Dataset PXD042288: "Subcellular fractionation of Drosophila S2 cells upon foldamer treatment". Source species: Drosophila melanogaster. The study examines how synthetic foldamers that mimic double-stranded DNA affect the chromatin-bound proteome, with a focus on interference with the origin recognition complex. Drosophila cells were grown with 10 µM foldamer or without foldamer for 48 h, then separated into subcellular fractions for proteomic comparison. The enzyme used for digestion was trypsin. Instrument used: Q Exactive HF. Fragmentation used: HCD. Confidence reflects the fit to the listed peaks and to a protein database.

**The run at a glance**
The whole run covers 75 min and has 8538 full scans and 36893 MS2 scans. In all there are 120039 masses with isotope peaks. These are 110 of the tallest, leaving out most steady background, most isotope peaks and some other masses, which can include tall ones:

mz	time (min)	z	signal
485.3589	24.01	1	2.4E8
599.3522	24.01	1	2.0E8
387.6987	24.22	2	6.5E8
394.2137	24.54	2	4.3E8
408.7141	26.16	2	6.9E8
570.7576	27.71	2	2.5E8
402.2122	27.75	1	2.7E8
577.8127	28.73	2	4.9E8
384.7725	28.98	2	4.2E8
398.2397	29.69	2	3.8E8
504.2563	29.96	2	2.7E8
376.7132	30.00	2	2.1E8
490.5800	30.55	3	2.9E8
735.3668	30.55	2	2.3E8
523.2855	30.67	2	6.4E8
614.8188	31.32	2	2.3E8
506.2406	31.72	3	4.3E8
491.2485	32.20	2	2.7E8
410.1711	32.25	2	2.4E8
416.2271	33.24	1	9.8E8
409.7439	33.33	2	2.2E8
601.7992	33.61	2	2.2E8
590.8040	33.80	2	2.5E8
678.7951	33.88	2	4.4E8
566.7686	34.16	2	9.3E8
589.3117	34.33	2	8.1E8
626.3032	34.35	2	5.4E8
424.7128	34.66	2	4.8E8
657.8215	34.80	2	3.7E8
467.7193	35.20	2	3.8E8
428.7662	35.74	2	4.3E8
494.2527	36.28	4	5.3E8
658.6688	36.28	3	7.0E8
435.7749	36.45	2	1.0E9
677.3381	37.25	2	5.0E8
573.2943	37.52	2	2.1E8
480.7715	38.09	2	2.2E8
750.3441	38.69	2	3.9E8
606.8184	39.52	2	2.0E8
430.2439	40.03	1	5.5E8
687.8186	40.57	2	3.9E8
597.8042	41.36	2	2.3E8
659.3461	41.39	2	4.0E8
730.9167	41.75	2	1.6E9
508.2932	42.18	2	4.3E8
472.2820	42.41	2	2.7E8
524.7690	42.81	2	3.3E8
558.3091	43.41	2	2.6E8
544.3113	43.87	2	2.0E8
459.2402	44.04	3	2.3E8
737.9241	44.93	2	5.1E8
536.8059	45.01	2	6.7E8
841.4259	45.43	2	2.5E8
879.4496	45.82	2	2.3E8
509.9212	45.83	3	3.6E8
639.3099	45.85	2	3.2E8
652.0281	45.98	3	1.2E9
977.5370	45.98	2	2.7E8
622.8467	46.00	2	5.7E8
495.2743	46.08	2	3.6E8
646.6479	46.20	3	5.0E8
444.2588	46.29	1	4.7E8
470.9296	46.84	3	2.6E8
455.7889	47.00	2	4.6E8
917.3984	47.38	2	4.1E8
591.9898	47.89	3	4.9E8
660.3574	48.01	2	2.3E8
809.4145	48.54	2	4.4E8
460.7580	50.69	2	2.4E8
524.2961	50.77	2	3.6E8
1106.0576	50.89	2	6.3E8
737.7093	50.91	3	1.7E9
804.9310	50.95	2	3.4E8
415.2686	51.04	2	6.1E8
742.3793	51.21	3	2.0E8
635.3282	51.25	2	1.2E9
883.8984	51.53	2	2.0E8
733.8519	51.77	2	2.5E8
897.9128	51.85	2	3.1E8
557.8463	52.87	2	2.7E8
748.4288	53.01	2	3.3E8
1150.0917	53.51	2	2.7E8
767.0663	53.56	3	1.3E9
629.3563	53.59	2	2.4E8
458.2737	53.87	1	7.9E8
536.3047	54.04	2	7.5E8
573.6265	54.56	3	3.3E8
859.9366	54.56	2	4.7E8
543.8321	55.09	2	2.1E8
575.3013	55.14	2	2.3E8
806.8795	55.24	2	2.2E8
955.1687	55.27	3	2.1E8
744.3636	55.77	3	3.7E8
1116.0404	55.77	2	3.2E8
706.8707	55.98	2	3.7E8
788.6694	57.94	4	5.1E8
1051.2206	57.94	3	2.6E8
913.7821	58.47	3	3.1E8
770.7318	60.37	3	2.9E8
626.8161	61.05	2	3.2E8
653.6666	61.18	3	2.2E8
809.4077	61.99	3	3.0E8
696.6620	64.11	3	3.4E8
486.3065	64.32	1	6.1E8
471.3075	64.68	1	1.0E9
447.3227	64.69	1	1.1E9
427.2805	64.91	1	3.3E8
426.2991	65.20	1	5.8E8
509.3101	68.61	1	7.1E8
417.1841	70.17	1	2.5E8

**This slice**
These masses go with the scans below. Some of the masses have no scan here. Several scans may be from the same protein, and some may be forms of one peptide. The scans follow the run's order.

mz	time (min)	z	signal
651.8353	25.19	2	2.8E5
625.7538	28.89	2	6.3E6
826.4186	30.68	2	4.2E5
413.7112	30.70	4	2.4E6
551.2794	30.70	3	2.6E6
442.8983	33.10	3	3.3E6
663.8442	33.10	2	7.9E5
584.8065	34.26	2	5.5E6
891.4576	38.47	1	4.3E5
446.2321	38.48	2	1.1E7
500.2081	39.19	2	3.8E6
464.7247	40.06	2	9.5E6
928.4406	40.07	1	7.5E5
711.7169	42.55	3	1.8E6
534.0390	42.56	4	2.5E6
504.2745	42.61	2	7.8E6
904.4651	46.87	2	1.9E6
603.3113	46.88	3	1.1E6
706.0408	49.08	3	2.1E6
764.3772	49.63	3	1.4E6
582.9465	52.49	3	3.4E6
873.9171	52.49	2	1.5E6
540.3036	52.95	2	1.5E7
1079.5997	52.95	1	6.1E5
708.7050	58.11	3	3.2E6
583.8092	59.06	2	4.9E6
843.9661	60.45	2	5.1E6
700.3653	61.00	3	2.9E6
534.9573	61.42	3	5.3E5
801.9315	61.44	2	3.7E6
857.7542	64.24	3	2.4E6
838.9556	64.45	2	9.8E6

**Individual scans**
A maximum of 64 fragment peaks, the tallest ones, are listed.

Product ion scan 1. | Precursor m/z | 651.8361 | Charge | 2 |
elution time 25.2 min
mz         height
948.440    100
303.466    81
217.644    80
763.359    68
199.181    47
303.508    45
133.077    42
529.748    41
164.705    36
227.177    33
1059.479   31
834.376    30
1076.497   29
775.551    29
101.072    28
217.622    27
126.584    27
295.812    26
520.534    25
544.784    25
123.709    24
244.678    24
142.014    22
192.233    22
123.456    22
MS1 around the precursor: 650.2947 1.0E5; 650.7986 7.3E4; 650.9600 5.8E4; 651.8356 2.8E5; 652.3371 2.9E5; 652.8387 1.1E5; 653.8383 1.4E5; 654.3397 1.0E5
Identified fragments: {"y7": 763.359, "y9 +NA": 948.440, "y10 +Q": 1076.497, "b2 +IL": 227.177, "y10-NH3": 1059.479, "y10-H2O++": 529.748, "a2": 199.181, "immonium Q": 101.072}
Putative peptide: ILQNAGNDTQTK, 0.90

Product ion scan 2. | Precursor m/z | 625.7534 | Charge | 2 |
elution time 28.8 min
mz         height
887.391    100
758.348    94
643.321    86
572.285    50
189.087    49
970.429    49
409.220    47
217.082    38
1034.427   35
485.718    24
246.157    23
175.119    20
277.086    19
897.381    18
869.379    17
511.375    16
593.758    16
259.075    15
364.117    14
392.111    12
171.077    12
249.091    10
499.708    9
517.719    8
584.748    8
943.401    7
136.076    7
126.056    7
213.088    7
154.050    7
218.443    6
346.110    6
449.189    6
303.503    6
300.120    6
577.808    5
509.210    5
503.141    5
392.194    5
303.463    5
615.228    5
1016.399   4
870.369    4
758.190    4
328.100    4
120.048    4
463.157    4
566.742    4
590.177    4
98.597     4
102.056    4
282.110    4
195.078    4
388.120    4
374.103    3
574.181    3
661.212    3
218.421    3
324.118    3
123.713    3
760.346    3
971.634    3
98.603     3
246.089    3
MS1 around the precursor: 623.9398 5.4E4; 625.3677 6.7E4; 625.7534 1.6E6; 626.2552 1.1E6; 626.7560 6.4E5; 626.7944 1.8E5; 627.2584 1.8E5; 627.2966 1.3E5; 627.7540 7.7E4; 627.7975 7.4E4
Identified fragments: {"y1 +R": 175.119, "y2 +A": 246.157, "y3 +Y": 409.220, "y4 +Y": 572.285, "y5 +A": 643.321, "y6 +D": 758.348, "y7 +E": 887.391, "y8 +M(ox)": 1034.427, "y8++": 517.719, "b2 +SE": 217.082, "b3 +M(ox)": 364.117, "y3-NH3": 392.194, "y7-H2O": 869.379, "y7-NH3": 870.369, "y8-CH4SO": 970.429, "y8-CH4SO++": 485.718, "b3-CH4SO": 300.120, "b3-H2O": 346.110, "b5-H2O": 590.177, "b6-CH4SO": 615.228, "b6-H2O": 661.212, "a2": 189.087, "precursor-CH4SO++": 593.758, "int(EM(ox)-CO)": 249.091, "int(EM(ox)-H2O)": 259.075, "int(EM(ox))": 277.086, "int(M(ox)ED-H2O)": 374.103, "int(M(ox)ED)": 392.111, "immonium E": 102.056, "immonium Y": 136.076}
Putative peptide: SEM(ox)EDAYYAR, 0.99

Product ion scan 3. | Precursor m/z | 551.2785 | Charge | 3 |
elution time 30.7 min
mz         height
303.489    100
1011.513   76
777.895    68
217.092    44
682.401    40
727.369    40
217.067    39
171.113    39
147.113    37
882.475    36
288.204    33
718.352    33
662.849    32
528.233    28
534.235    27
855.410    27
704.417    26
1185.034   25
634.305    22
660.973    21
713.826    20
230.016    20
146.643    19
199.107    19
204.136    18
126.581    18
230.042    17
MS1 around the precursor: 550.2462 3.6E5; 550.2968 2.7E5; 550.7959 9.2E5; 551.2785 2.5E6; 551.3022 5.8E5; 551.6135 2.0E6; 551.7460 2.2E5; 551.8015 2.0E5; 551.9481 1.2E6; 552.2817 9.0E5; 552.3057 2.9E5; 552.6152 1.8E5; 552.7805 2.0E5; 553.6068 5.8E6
Identified fragments: {"y1 +K": 147.113, "y5": 682.401, "y7 +AE": 882.475, "y8 +E": 1011.513, "y11++ +EAI": 662.849, "y12++ +E": 727.369, "y13++ +T": 777.895, "b2 +PT": 199.107, "b5 +EEA": 528.233, "y12-H2O++": 718.352, "a2": 171.113}
Putative peptide: PTEEAIEAEHRLEK, 0.90

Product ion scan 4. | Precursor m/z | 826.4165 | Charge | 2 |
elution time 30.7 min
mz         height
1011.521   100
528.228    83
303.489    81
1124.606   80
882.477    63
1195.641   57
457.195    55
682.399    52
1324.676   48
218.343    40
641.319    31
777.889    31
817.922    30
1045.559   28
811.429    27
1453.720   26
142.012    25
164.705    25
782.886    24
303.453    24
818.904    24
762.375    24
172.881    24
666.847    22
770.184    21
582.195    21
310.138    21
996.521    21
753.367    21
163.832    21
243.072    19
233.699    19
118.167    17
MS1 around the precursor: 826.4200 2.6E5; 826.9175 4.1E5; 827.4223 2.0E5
The same neutral mass as scan 3, in a different charge state and at about the same time. The peaks in common include that scan's b5, y5, y7, y8 and y13++.
Identified fragments: {"y5": 682.399, "y7 +AE": 882.477, "y8 +E": 1011.521, "y9 +I": 1124.606, "y10 +A": 1195.641, "y11 +E": 1324.676, "y12 +E": 1453.720, "y13++ +T": 777.889, "b4": 457.195, "b5 +A": 528.228, "b6 +I": 641.319, "b13++": 753.367, "b3-H2O": 310.138}
Putative peptide: PTEEAIEAEHRLEK, 0.99

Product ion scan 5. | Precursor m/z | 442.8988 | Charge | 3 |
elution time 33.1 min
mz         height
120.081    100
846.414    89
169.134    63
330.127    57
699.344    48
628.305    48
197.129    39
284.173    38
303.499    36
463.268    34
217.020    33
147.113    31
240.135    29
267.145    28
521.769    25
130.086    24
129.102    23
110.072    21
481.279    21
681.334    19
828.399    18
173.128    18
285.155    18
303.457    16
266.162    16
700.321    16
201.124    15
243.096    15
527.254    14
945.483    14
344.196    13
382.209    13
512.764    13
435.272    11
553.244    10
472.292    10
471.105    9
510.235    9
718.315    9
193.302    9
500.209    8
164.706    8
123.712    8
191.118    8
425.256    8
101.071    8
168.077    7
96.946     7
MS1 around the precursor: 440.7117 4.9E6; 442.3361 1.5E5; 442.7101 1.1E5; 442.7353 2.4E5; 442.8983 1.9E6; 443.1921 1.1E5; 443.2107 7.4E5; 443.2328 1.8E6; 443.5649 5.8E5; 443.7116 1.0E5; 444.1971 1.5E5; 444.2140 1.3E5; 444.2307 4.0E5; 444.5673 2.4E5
Identified fragments: {"y1 +K": 147.113, "y2 +H": 284.173, "y4 +QD": 527.254, "y5 +T": 628.305, "y6 +A": 699.344, "y7 +F": 846.414, "y8 +V": 945.483, "y9++ +P": 521.769, "b3 +QGV": 285.155, "b4 +P": 382.209, "b5 +V": 481.279, "y1-H2O": 129.102, "y1-NH3": 130.086, "y2-H2O": 266.162, "y4-NH3": 510.235, "y6-H2O": 681.334, "y7-H2O": 828.399, "y9-H2O++": 512.764, "b2-H2O": 168.077, "b3-H2O": 267.145, "b5-H2O": 463.268, "a1": 101.071, "int(VP-CO)": 169.134, "int(VP)": 197.129, "int(PVF)": 344.196, "immonium H": 110.072, "immonium F": 120.081}
Putative peptide: QGVPVFATQDHK, 0.99

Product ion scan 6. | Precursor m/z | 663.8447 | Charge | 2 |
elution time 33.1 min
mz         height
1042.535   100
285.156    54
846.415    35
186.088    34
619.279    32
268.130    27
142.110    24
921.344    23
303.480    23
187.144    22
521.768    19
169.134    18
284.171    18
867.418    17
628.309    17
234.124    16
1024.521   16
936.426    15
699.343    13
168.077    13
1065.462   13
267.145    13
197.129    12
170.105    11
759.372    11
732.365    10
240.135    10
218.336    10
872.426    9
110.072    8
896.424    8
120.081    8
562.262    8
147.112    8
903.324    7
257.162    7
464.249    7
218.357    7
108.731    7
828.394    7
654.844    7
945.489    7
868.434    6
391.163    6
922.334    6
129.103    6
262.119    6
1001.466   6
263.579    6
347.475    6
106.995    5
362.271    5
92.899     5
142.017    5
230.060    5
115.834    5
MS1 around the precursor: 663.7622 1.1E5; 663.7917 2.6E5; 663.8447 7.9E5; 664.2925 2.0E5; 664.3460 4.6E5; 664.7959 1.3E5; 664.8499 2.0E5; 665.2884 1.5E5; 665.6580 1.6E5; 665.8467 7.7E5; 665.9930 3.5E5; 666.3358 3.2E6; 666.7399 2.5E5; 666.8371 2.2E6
The same neutral mass as scan 5, at another charge and at about the same time. The peaks in common include scan 5's b3, y1, y2, y5, y6, y7, y8 and y9++.
Identified fragments: {"y1 +K": 147.112, "y2 +H": 284.171, "y5 +TQD": 628.309, "y6 +A": 699.343, "y7 +F": 846.415, "y8 +V": 945.489, "y9 +P": 1042.535, "y9++": 521.768, "b2 +QG": 186.088, "b3 +V": 285.156, "y1-H2O": 129.103, "y7-H2O": 828.394, "y9-H2O": 1024.521, "b2-H2O": 168.077, "b3-H2O": 267.145, "b3-NH3": 268.130, "b5-NH3": 464.249, "a3": 257.162, "precursor-H2O++": 654.844, "int(VP-CO)": 169.134, "int(VP)": 197.129, "immonium H": 110.072, "immonium F": 120.081}
Putative peptide: QGVPVFATQDHK, 0.99

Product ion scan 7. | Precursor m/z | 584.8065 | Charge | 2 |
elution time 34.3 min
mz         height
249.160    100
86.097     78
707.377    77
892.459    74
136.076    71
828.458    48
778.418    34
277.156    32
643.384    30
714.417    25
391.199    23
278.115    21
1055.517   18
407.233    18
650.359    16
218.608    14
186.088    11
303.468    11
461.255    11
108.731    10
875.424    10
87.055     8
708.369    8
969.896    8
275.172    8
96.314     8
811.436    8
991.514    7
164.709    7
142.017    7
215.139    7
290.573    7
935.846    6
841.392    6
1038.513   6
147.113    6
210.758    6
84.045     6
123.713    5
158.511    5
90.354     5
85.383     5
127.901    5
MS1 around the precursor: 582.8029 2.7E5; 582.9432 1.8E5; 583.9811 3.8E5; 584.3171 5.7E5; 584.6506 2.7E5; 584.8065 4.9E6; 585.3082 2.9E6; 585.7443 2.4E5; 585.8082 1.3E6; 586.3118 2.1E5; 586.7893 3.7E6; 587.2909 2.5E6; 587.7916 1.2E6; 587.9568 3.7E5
Identified fragments: {"y1 +K": 147.113, "y3 +M(ox)I": 407.233, "y6 +GSV": 650.359, "y7 +G": 707.377, "y8 +A": 778.418, "y9 +N": 892.459, "y10 +Y": 1055.517, "b2 +IY": 277.156, "b3 +N": 391.199, "y7-CH4SO": 643.384, "y8-CH4SO": 714.417, "y9-CH4SO": 828.458, "y9-NH3": 875.424, "a2": 249.160, "int(NA)": 186.088, "int(YN)": 278.115, "immonium L/I": 86.097, "immonium N": 87.055, "immonium Y": 136.076}
Putative peptide: IYNAGGSVM(ox)IK, 0.99

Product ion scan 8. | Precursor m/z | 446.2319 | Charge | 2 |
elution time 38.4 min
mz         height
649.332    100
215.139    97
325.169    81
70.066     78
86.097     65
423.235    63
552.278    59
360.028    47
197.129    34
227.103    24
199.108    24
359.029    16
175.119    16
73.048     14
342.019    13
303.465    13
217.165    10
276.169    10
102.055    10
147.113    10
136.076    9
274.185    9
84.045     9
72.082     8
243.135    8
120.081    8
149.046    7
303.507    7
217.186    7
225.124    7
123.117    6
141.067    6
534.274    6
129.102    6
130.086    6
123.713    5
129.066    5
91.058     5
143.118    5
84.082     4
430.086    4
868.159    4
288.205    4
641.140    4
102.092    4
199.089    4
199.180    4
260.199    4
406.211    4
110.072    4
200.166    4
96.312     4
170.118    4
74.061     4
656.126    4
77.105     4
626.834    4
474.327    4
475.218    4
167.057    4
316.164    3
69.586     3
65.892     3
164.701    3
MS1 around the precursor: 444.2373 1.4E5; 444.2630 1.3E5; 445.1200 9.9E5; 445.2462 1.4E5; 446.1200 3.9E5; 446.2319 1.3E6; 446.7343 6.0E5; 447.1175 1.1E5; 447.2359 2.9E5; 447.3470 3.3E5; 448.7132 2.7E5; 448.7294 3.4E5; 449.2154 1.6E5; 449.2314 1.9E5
Identified fragments: {"y1 +R": 175.119, "y2 +T": 276.169, "y3 +F": 423.235, "y4 +E": 552.278, "y5 +P": 649.332, "y5++": 325.169, "b2 +EL": 243.135, "y3-NH3": 406.211, "y5-H2O++": 316.164, "b2-H2O": 225.124, "a1": 102.055, "a2": 215.139, "int(PE-CO)": 199.108, "int(PE)": 227.103, "int(PEFT)": 475.218, "immonium P": 70.066, "immonium T": 74.061, "immonium E-H2O": 84.045, "immonium L/I": 86.097, "immonium F": 120.081}
Putative peptide: ELPEFTR, 0.98

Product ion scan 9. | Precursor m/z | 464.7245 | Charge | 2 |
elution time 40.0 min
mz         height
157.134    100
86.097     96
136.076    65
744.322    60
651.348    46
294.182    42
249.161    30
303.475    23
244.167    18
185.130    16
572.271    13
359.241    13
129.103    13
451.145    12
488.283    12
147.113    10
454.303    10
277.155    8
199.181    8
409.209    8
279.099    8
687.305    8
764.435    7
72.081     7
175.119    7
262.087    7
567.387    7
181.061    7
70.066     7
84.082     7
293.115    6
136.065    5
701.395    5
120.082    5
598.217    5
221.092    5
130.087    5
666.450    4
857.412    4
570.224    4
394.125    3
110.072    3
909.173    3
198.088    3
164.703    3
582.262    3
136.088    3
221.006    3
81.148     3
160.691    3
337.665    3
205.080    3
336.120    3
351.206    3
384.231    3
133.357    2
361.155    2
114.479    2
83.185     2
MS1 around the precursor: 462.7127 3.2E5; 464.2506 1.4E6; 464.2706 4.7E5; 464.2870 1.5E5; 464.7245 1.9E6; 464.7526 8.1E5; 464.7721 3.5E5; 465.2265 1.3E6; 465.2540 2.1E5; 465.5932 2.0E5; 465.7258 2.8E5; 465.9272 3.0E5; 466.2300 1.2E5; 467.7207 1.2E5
Identified fragments: {"y1 +K": 147.113, "y2 +F": 294.182, "y3 +D": 409.209, "y4 +Y": 572.271, "y5 +D": 687.305, "y6 +G": 744.322, "y7 +L": 857.412, "b2 +AL": 185.130, "y1-H2O": 129.103, "y1-NH3": 130.087, "y2-NH3": 277.155, "a2": 157.134, "int(DY)": 279.099, "int(GDY)": 336.120, "int(DYD)": 394.125, "int(GDYD)": 451.145, "immonium K-NH3": 84.082, "immonium L/I": 86.097, "immonium F": 120.082, "immonium Y": 136.076}
Putative peptide: ALGDYDFK, 0.99

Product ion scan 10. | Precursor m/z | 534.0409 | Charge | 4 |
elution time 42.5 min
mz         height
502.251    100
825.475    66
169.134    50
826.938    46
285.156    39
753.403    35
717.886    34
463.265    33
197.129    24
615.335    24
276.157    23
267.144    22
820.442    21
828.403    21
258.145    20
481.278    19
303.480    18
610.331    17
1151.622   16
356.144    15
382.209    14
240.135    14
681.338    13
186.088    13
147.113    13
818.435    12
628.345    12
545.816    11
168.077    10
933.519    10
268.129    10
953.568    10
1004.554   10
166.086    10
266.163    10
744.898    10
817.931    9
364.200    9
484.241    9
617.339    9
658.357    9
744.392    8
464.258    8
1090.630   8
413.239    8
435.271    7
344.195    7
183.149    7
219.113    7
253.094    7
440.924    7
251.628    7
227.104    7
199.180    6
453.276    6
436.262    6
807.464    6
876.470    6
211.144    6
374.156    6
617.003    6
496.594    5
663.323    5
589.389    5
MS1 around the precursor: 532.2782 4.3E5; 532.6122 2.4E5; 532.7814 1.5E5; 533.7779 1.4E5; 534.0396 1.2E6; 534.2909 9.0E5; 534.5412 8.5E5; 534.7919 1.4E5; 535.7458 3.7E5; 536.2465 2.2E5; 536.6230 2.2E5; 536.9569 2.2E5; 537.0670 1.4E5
Against scan 6, the neutral mass is about 806.46 Da heavier. The peaks in common include scan 6's b2, b3 and y1. Shifted by that mass: that scan's y2 to 1090.630 (y9 here).
Identified fragments: {"y1 +K": 147.113, "y2 +E": 276.157, "y4 +PE": 502.251, "y4++": 251.628, "y5 +L": 615.335, "y7 +PI": 825.475, "y7++": 413.239, "y8 +K": 953.568, "y9 +H": 1090.630, "y9++": 545.816, "y12++ +TQD": 717.886, "y13++ +A": 753.403, "y14++ +F": 826.938, "y15++ +V": 876.470, "y16+++ +P": 617.003, "b2 +QG": 186.088, "b3 +V": 285.156, "b4 +P": 382.209, "b5 +V": 481.278, "b6 +F": 628.345, "y2-H2O": 258.145, "y4-H2O": 484.241, "y7-H2O": 807.464, "y11-H2O++": 658.357, "y13-H2O++": 744.392, "y13-NH3++": 744.898, "y14-H2O++": 817.931, "b2-H2O": 168.077, "b3-H2O": 267.144, "b3-NH3": 268.129, "b4-H2O": 364.200, "b5-H2O": 463.265, "b6-H2O": 610.331, "int(VP-CO)": 169.134, "int(PI-CO)": 183.149, "int(VP)": 197.129, "int(PI)": 211.144, "int(FA)": 219.113, "int(PE)": 227.104, "int(DH)": 253.094, "int(HK)": 266.163, "int(PVF)": 344.195, "int(PEE)": 356.144, "y16+++ isotope": 617.339, "y14-H2O++ isotope": 818.435}
Putative peptide: QGVPVFATQDHKPILPEEK, 0.99

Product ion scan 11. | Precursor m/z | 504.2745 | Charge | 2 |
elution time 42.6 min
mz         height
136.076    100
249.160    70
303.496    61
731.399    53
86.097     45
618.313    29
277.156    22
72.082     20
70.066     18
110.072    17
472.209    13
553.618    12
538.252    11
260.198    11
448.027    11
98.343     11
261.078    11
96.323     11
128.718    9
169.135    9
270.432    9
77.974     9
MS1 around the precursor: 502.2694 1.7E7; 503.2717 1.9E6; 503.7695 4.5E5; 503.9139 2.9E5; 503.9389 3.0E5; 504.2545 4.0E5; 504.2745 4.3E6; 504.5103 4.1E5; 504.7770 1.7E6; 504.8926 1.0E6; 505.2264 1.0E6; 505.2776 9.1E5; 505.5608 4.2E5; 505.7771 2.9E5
Identified fragments: {"y2 +LK": 260.198, "y5 +DQD": 618.313, "y6 +I": 731.399, "b2 +YL": 277.156, "a2": 249.160, "immonium L/I": 86.097, "immonium Y": 136.076}
Putative peptide: YLIDQDLK, 0.90

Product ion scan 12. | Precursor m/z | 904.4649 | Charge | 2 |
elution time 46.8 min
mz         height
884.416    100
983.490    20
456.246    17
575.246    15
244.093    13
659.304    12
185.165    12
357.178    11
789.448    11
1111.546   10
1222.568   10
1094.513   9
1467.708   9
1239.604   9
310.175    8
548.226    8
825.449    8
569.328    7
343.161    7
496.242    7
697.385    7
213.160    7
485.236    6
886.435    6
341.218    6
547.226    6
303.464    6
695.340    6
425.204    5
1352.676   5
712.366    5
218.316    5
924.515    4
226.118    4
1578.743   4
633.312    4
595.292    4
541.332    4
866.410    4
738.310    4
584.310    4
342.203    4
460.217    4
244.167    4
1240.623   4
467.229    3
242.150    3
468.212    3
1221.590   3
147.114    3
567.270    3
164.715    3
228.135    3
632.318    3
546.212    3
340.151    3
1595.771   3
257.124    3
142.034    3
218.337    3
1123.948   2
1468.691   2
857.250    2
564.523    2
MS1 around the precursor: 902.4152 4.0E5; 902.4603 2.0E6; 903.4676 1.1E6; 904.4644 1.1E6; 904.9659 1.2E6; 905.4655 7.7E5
Identified fragments: {"y1 +K": 147.114, "y2 +Y": 310.175, "y3 +D": 425.204, "y4 +A": 496.242, "y5 +Y": 659.304, "y7 +PQ": 884.416, "y8 +V": 983.490, "y9 +Q": 1111.546, "y10 +Q": 1239.604, "y11 +L": 1352.676, "y12 +D": 1467.708, "y13 +Q": 1595.771, "b2 +IV": 213.160, "b3 +Q": 341.218, "b4 +D": 456.246, "b5 +L": 569.328, "b6 +Q": 697.385, "b7 +Q": 825.449, "b8 +V": 924.515, "y7-H2O": 866.410, "y9-NH3": 1094.513, "y10-H2O": 1221.590, "y10-NH3": 1222.568, "y13-NH3": 1578.743, "a2": 185.165, "a5": 541.332, "int(PQ)": 226.118, "int(VQ)": 228.135, "int(LQ)": 242.150, "int(QD)": 244.093, "int(QQ)": 257.124, "int(VQD)": 343.161, "int(QDL)": 357.178, "int(PQYA)": 460.217, "int(QDLQ)": 485.236, "int(PQYAD)": 575.246, "int(PQYADY)": 738.310}
Putative peptide: IVQDLQQVPQYADYK, 0.99

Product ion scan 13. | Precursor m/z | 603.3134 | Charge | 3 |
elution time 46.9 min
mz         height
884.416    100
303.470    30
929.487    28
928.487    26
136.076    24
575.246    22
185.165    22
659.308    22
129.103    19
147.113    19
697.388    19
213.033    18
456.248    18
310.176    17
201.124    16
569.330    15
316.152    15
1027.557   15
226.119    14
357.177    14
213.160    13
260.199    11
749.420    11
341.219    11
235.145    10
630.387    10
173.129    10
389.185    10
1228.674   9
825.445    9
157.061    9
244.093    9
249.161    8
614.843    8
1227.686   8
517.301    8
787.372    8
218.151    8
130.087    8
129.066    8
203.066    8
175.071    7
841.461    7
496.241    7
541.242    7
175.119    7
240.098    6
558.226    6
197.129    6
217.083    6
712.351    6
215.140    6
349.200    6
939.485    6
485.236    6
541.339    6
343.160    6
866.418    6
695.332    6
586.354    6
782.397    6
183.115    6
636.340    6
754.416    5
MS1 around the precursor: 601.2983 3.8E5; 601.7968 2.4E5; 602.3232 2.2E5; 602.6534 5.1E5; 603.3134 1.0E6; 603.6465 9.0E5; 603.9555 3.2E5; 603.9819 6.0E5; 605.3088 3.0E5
Same neutral mass as scan 12, in a different charge state and at about the same time. The peaks in common include that scan's b5, b6, b7, y1, y2, y4, y5 and y7.
Identified fragments: {"y1 +K": 147.113, "y2 +Y": 310.176, "y4 +AD": 496.241, "y5 +Y": 659.308, "y7 +PQ": 884.416, "b2 +IV": 213.160, "b3 +Q": 341.219, "b4 +D": 456.248, "b5 +L": 569.330, "b6 +Q": 697.388, "b7 +Q": 825.445, "y1-H2O": 129.103, "y1-NH3": 130.087, "a2": 185.165, "a5": 541.339, "int(VQD)": 343.160, "int(QDL)": 357.177, "int(PQY)": 389.185, "int(QDLQ)": 485.236, "int(PQYAD)": 575.246, "immonium Y": 136.076}
Putative peptide: IVQDLQQVPQYADYK, 0.99

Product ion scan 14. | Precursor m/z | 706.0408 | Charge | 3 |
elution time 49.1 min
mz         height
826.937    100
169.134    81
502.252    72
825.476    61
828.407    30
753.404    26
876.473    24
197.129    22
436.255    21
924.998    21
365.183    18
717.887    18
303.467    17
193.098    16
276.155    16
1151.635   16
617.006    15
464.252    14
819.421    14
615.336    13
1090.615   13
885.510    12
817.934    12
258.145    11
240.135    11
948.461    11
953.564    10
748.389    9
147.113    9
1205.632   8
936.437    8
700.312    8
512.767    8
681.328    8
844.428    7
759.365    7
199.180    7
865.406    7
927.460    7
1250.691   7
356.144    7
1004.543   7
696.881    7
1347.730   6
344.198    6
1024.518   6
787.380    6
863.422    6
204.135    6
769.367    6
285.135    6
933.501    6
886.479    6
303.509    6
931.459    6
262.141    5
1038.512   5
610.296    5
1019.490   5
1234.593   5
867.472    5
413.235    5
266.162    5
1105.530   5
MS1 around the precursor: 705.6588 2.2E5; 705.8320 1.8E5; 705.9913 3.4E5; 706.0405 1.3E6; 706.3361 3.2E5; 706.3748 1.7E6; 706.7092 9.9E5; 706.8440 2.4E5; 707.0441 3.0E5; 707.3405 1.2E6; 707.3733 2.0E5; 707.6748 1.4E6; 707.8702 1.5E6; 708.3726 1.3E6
Compared with scan 10, this peptide measures about 17.03 Da lighter. Recurring here: that scan's y7++, y8, y9, y12++, y13++, y14++, y15++ and y16+++. Moved by the same mass: that scan's b4 to 365.183, b5 to 464.252.
Identified fragments: {"y1 +K": 147.113, "y2 +E": 276.155, "y4 +PE": 502.252, "y5 +L": 615.336, "y7 +PI": 825.476, "y7++": 413.235, "y8 +K": 953.564, "y9 +H": 1090.615, "y12++ +TQD": 717.887, "y13++ +A": 753.404, "y14++ +F": 826.937, "y15++ +V": 876.473, "y16++ +P": 924.998, "y16+++": 617.006, "b4": 365.183, "b5 +V": 464.252, "y2-H2O": 258.145, "y14-H2O++": 817.934, "y15-H2O++": 867.472, "a3": 240.135, "a5": 436.255, "int(VP-CO)": 169.134, "int(VP)": 197.129, "int(HK)": 266.162, "int(PVF)": 344.198, "int(PEE)": 356.144}
Putative peptide: (pyro)-QGVPVFATQDHKPILPEEK, 0.99

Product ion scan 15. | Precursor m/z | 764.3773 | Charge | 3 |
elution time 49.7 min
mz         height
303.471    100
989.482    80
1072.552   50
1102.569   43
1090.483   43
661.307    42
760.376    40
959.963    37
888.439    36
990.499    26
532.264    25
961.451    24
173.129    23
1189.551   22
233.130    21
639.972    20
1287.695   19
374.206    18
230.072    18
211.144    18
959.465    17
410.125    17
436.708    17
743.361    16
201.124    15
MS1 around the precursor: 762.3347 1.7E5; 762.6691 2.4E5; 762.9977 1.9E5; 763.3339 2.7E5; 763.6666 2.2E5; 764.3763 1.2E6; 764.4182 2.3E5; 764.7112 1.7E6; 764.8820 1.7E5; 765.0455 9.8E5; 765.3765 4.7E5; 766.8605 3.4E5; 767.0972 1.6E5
Identified fragments: {"y4": 532.264, "y5 +E": 661.307, "y6 +V": 760.376, "y7 +Q": 888.439, "y8 +T": 989.482, "y9 +L": 1102.569, "y17++": 959.465, "b2 +IP": 211.144, "b3 +Y": 374.206, "b9": 961.451, "b10 +E": 1090.483, "b11 +V": 1189.551, "y6-NH3": 743.361, "y17++ isotope": 959.963}
Putative peptide: IPYPGM(ox)TNAEVLTQVEHGYR, 0.99

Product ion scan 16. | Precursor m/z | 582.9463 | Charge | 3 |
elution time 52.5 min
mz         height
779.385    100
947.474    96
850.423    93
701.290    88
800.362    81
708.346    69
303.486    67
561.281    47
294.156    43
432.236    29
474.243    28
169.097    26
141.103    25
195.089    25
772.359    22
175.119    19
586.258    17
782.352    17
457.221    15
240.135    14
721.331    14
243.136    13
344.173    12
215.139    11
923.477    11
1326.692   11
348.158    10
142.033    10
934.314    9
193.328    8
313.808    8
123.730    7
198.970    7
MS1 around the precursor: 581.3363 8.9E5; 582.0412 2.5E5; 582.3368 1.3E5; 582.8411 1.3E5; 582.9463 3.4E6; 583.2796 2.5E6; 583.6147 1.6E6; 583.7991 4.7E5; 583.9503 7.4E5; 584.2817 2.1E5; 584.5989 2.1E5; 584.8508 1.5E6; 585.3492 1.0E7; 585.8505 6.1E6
Identified fragments: {"y1 +R": 175.119, "y3 +AW": 432.236, "y4 +E": 561.281, "y5 +F": 708.346, "y6 +A": 779.385, "y7 +A": 850.423, "y8 +P": 947.474, "y8++": 474.243, "b2 +GH": 195.089, "b3 +V": 294.156, "b4 +Y": 457.221, "b5 +E": 586.258, "b6 +D": 701.290, "b7 +V": 800.362, "y2-NH3": 344.173, "b7-H2O": 782.352, "a7": 772.359, "int(PA-CO)": 141.103, "int(PA)": 169.097, "int(PAA)": 240.135, "int(AFE)": 348.158}
Putative peptide: GHVYEDVPAAFEAWR, 0.99

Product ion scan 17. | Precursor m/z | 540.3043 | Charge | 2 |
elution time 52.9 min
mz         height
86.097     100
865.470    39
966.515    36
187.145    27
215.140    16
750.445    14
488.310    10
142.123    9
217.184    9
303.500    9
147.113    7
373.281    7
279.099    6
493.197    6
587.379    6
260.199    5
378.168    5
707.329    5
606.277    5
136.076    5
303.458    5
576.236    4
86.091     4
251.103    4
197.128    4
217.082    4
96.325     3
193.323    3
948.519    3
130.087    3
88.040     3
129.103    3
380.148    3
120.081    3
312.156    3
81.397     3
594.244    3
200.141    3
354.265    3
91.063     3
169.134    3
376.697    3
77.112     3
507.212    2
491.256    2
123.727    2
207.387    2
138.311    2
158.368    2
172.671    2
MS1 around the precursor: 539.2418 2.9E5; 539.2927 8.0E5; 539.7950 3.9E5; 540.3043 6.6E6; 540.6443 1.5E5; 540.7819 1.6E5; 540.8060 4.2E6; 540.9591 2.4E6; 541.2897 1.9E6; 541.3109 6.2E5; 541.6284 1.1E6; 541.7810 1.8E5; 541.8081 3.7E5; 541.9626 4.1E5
Identified fragments: {"y1 +K": 147.113, "y2 +L": 260.199, "y3 +L": 373.281, "y4 +D": 488.310, "y5 +V": 587.379, "y6 +Y": 750.445, "y7 +D": 865.470, "y8 +T": 966.515, "b2 +IT": 215.140, "b6": 707.329, "y1-H2O": 129.103, "y1-NH3": 130.087, "y8-H2O": 948.519, "b2-H2O": 197.128, "b3-H2O": 312.156, "a2": 187.145, "int(TD)": 217.082, "int(DY-CO)": 251.103, "int(DY)": 279.099, "int(DYV)": 378.168, "int(TDY)": 380.148, "int(YVDL)": 491.256, "int(DYVD)": 493.197, "immonium L/I": 86.097, "immonium D": 88.040, "immonium Y": 136.076}
Putative peptide: ITDYVDLLK, 0.99

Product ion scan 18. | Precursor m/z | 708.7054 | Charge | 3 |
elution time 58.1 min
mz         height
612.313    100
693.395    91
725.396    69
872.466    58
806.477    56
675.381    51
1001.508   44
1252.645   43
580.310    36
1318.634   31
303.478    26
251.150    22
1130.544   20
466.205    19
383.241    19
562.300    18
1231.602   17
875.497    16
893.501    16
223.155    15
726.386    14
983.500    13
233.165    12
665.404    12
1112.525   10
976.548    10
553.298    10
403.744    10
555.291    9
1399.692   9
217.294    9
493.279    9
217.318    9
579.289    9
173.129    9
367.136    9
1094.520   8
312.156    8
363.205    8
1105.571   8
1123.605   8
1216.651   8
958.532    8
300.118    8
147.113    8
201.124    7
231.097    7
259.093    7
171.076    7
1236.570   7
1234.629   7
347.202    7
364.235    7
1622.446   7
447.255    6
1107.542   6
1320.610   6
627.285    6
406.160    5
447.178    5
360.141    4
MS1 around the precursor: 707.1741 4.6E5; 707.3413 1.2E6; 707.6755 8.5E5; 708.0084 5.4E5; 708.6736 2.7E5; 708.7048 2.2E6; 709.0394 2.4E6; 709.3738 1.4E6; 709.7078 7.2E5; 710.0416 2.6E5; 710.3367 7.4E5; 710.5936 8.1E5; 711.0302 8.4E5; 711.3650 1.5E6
Identified fragments: {"y1 +K": 147.113, "y3 +HV": 383.241, "y5 +GD": 555.291, "y6 +G": 612.313, "y7 +I": 725.396, "y7++": 363.205, "y8 +F": 872.466, "y9 +E": 1001.508, "y10 +E": 1130.544, "y11 +T": 1231.602, "y12 +S": 1318.634, "b2 +HL": 251.150, "b3 +L": 364.235, "b4 +E": 493.279, "b5 +S": 580.310, "b6 +I": 693.395, "b6++": 347.202, "b7 +I": 806.477, "b7++": 403.744, "b8 +S": 893.501, "b8++": 447.255, "b10 +TE": 1123.605, "b10++": 562.300, "b11 +E": 1252.645, "y9-H2O": 983.500, "y10-H2O": 1112.525, "b6-H2O": 675.381, "b8-H2O": 875.497, "b9-H2O": 976.548, "b10-H2O++": 553.298, "b11-H2O": 1234.629, "a2": 223.155, "a6": 665.404, "int(SI-CO)": 173.129, "int(SI)": 201.124, "int(TE)": 231.097, "int(EE)": 259.093, "int(TEE)": 360.141, "int(GGDH)": 367.136, "int(EEF)": 406.160}
Putative peptide: HLLESIISTEEFIGGDHVK, 0.99

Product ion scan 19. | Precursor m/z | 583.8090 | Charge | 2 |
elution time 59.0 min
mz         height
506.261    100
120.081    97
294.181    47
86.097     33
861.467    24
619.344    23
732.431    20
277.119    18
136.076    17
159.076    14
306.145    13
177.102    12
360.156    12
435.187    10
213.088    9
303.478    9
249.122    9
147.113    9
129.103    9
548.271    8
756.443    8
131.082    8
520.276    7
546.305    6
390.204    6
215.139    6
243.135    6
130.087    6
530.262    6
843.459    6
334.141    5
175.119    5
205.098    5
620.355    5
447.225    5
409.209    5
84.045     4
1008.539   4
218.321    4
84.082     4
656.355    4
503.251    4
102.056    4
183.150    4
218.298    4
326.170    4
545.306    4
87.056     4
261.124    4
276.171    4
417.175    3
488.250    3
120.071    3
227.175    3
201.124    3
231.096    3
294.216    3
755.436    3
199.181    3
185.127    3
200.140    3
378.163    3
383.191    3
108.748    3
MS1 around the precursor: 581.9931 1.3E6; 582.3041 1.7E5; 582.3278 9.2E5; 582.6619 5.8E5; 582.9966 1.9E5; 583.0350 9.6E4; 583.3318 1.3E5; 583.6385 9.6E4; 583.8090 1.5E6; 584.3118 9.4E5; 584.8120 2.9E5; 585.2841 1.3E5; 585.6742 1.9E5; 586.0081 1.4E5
Identified fragments: {"y1 +K": 147.113, "y2 +F": 294.181, "y3 +D": 409.209, "y4 +P": 506.261, "y5 +I": 619.344, "y6 +L": 732.431, "y7 +E": 861.467, "y8 +F": 1008.539, "b2 +TG": 159.076, "b3 +F": 306.145, "b4 +E": 435.187, "b5 +L": 548.271, "y1-H2O": 129.103, "y1-NH3": 130.087, "y2-H2O": 276.171, "y4-H2O": 488.250, "y7-H2O": 843.459, "b4-H2O": 417.175, "b5-H2O": 530.262, "a2": 131.082, "a5": 520.276, "int(GF-CO)": 177.102, "int(LI-CO)": 199.181, "int(GF)": 205.098, "int(PD)": 213.088, "int(EL-CO)": 215.139, "int(LI)": 227.175, "int(EL)": 243.135, "int(FE-CO)": 249.122, "int(FE)": 277.119, "int(IPD)": 326.170, "int(GFE)": 334.141, "int(PDF)": 360.156, "int(FEL)": 390.204, "int(GFEL)": 447.225, "immonium E-H2O": 84.045, "immonium K-NH3": 84.082, "immonium L/I": 86.097, "immonium E": 102.056, "immonium F": 120.081}
Putative peptide: TGFELIPDFK, 0.99

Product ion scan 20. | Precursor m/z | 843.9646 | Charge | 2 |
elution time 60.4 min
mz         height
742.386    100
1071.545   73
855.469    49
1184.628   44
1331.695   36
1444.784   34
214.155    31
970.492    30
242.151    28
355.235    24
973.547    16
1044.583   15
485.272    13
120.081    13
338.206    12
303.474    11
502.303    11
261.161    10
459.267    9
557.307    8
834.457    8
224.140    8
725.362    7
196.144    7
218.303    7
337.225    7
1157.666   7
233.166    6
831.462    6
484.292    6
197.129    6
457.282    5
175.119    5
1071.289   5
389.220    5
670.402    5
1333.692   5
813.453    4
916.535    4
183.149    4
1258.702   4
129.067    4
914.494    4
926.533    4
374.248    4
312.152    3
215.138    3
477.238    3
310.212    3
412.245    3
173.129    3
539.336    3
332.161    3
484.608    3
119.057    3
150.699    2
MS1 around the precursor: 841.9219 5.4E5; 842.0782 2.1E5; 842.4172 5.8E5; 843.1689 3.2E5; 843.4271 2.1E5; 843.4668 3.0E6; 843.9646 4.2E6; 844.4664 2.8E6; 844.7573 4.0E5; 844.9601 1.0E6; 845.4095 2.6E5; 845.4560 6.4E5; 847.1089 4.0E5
Identified fragments: {"y1 +R": 175.119, "y5": 459.267, "y8 +PGE": 742.386, "y9 +I": 855.469, "y10 +D": 970.492, "y11 +T": 1071.545, "y12 +L": 1184.628, "y13 +F": 1331.695, "y14 +L": 1444.784, "b2 +QI": 242.151, "b3 +L": 355.235, "b4 +F": 502.303, "b7 +LTD": 831.462, "y8-NH3": 725.362, "y10-NH3++": 477.238, "b2-H2O": 224.140, "b3-H2O": 337.225, "b3-NH3": 338.206, "b4-H2O": 484.292, "b4-NH3": 485.272, "b7-H2O": 813.453, "b8-H2O": 926.533, "a2": 214.155, "precursor-H2O++": 834.457, "int(LT-H2O)": 197.129, "int(LT)": 215.138, "int(LF-CO)": 233.166, "int(LF)": 261.161, "immonium F": 120.081}
Putative peptide: QILFLTDIPGEAAAAR at M+1, 0.99

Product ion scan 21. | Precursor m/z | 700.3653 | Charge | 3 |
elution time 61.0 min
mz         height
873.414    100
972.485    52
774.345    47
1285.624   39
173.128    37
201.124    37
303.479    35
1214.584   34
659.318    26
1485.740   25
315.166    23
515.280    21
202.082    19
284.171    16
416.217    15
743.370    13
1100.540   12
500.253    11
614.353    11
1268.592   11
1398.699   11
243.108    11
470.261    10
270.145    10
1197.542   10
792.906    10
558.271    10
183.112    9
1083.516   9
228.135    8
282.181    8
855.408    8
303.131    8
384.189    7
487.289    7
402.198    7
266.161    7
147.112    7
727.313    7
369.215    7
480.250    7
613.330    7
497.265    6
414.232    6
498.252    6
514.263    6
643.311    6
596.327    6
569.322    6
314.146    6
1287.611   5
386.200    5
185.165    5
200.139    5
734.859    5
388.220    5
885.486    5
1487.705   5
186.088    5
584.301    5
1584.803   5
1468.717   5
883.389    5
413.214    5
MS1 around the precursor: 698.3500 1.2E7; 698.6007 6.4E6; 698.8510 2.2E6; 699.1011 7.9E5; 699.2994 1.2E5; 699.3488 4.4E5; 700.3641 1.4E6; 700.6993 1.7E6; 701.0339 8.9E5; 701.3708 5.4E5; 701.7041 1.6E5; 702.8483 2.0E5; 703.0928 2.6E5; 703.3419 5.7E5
Identified fragments: {"y1 +K": 147.112, "y2 +H": 284.171, "y4 +C[+58.0055]L": 558.271, "y5 +T": 659.318, "y6 +D": 774.345, "y7 +V": 873.414, "y8 +V": 972.485, "y9 +Q": 1100.540, "y10 +N": 1214.584, "y11 +A": 1285.624, "y11++": 643.311, "y12 +I": 1398.699, "y13 +S": 1485.740, "y13++": 743.370, "y14 +V": 1584.803, "y14++": 792.906, "b2 +VT": 201.124, "b4 +SN": 402.198, "b5 +L": 515.280, "b6 +V": 614.353, "y2-H2O": 266.161, "y7-H2O": 855.408, "y9-NH3": 1083.516, "y11-NH3": 1268.592, "y13-NH3": 1468.717, "y13-NH3++": 734.859, "b2-H2O": 183.112, "b3-H2O": 270.145, "b4-H2O": 384.189, "b5-NH3": 498.252, "a2": 173.128, "a5": 487.289, "int(AN)": 186.088, "int(NL-CO)": 200.139, "int(SN)": 202.082, "int(NL)": 228.135, "int(NQ)": 243.108, "int(TSN)": 303.131, "int(ANQ)": 314.146, "int(SNL)": 315.166, "int(ANQV)": 413.214, "int(SNLV)": 414.232, "int(TSNL)": 416.217}
Putative peptide: VTSNLVSIANQVVDTC[+58.0055]LHK, 0.90

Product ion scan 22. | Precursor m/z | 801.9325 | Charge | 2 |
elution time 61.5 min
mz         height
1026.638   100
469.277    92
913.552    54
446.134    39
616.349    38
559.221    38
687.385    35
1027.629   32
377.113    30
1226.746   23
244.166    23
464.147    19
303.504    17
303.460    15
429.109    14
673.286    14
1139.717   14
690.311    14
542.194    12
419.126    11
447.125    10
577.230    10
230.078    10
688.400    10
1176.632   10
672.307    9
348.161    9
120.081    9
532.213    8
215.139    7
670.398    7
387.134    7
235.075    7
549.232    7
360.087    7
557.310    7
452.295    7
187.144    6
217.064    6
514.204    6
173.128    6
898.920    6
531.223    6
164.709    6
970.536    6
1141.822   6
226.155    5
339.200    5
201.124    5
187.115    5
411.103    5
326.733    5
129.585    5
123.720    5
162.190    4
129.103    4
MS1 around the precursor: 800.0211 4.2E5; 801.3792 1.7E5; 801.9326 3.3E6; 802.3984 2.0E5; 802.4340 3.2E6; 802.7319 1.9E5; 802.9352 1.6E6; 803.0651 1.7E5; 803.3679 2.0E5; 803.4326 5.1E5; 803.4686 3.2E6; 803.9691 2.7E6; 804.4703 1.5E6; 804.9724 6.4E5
Identified fragments: {"y2 +PK": 244.166, "y5 +PGA": 469.277, "y6 +F": 616.349, "y7 +A": 687.385, "y9 +II": 913.552, "y10 +I": 1026.638, "y11 +I": 1139.717, "y12 +S": 1226.746, "b2 +DN": 230.078, "b3 +M(ox)": 377.113, "b4 +S": 464.147, "b5 +I": 577.230, "b6 +I": 690.311, "y1-H2O": 129.103, "y2-H2O": 226.155, "b3-NH3": 360.087, "b4-H2O": 446.134, "b5-H2O": 559.221, "b6-H2O": 672.307, "b6-NH3": 673.286, "a5": 549.232, "int(SI-CO)": 173.128, "int(SI)": 201.124, "int(M(ox)S-H2O)": 217.064, "int(M(ox)S)": 235.075, "int(M(ox)SI)": 348.161, "immonium F": 120.081}
Putative peptide: DNM(ox)SIIIIAFPGAPK, 0.99

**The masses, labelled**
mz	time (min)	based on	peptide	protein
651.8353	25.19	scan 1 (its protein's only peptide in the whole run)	ILQNAGNDTQTK	elav (rests on one peptide)
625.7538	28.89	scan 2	SEM(ox)EDAYYAR	alph
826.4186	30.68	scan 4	PTEEAIEAEHRLEK	alph
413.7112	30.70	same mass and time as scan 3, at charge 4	PTEEAIEAEHRLEK	alph
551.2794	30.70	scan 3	PTEEAIEAEHRLEK	alph
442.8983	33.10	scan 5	QGVPVFATQDHK	alph
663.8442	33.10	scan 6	QGVPVFATQDHK	alph
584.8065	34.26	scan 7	IYNAGGSVM(ox)IK	alph
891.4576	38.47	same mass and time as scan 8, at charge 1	ELPEFTR	alph
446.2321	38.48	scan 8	ELPEFTR	alph
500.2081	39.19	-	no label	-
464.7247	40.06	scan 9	ALGDYDFK	alph
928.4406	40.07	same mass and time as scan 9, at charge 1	ALGDYDFK	alph
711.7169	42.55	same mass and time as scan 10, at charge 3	QGVPVFATQDHKPILPEEK	alph
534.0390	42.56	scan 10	QGVPVFATQDHKPILPEEK	alph
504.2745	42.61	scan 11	YLIDQDLK	Enoph
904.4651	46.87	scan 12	IVQDLQQVPQYADYK	Enoph
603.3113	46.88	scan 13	IVQDLQQVPQYADYK	Enoph
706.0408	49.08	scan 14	(pyro)-QGVPVFATQDHKPILPEEK	alph
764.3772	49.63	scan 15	IPYPGM(ox)TNAEVLTQVEHGYR	Src42A
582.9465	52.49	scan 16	GHVYEDVPAAFEAWR	Enoph
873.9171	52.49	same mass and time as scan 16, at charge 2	GHVYEDVPAAFEAWR	Enoph
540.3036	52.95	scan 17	ITDYVDLLK	alph
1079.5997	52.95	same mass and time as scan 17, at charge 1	ITDYVDLLK	alph
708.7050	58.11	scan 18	HLLESIISTEEFIGGDHVK	alph
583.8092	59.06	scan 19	TGFELIPDFK	Enoph
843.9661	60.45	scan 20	QILFLTDIPGEAAAAR at M+1	Enoph
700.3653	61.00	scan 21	VTSNLVSIANQVVDTC[+58.0055]LHK	alph
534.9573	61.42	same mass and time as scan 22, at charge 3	DNM(ox)SIIIIAFPGAPK	alph
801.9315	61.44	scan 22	DNM(ox)SIIIIAFPGAPK	alph
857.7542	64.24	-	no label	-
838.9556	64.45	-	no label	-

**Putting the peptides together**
- Scans 2, 3, 4, 5, 6, 7, 8, 9, 10, 14, 17, 18, 21 and 22: 11 peptides of Alphabet, isoform E (alph, Q961C5). These scans cover residues 34-43, 74-92, 107-113, 148-166, 169-179, 190-197, 253-271, 275-303 and 318-326 of its 374 residues.
- Scans 11, 12, 13, 16, 19 and 20: 5 peptides of Enolase-phosphatase E1 (Enoph, Q9VN95). These scans cover residues 53-67, 88-95, 118-132, 195-210 and 233-242 of its 256 residues.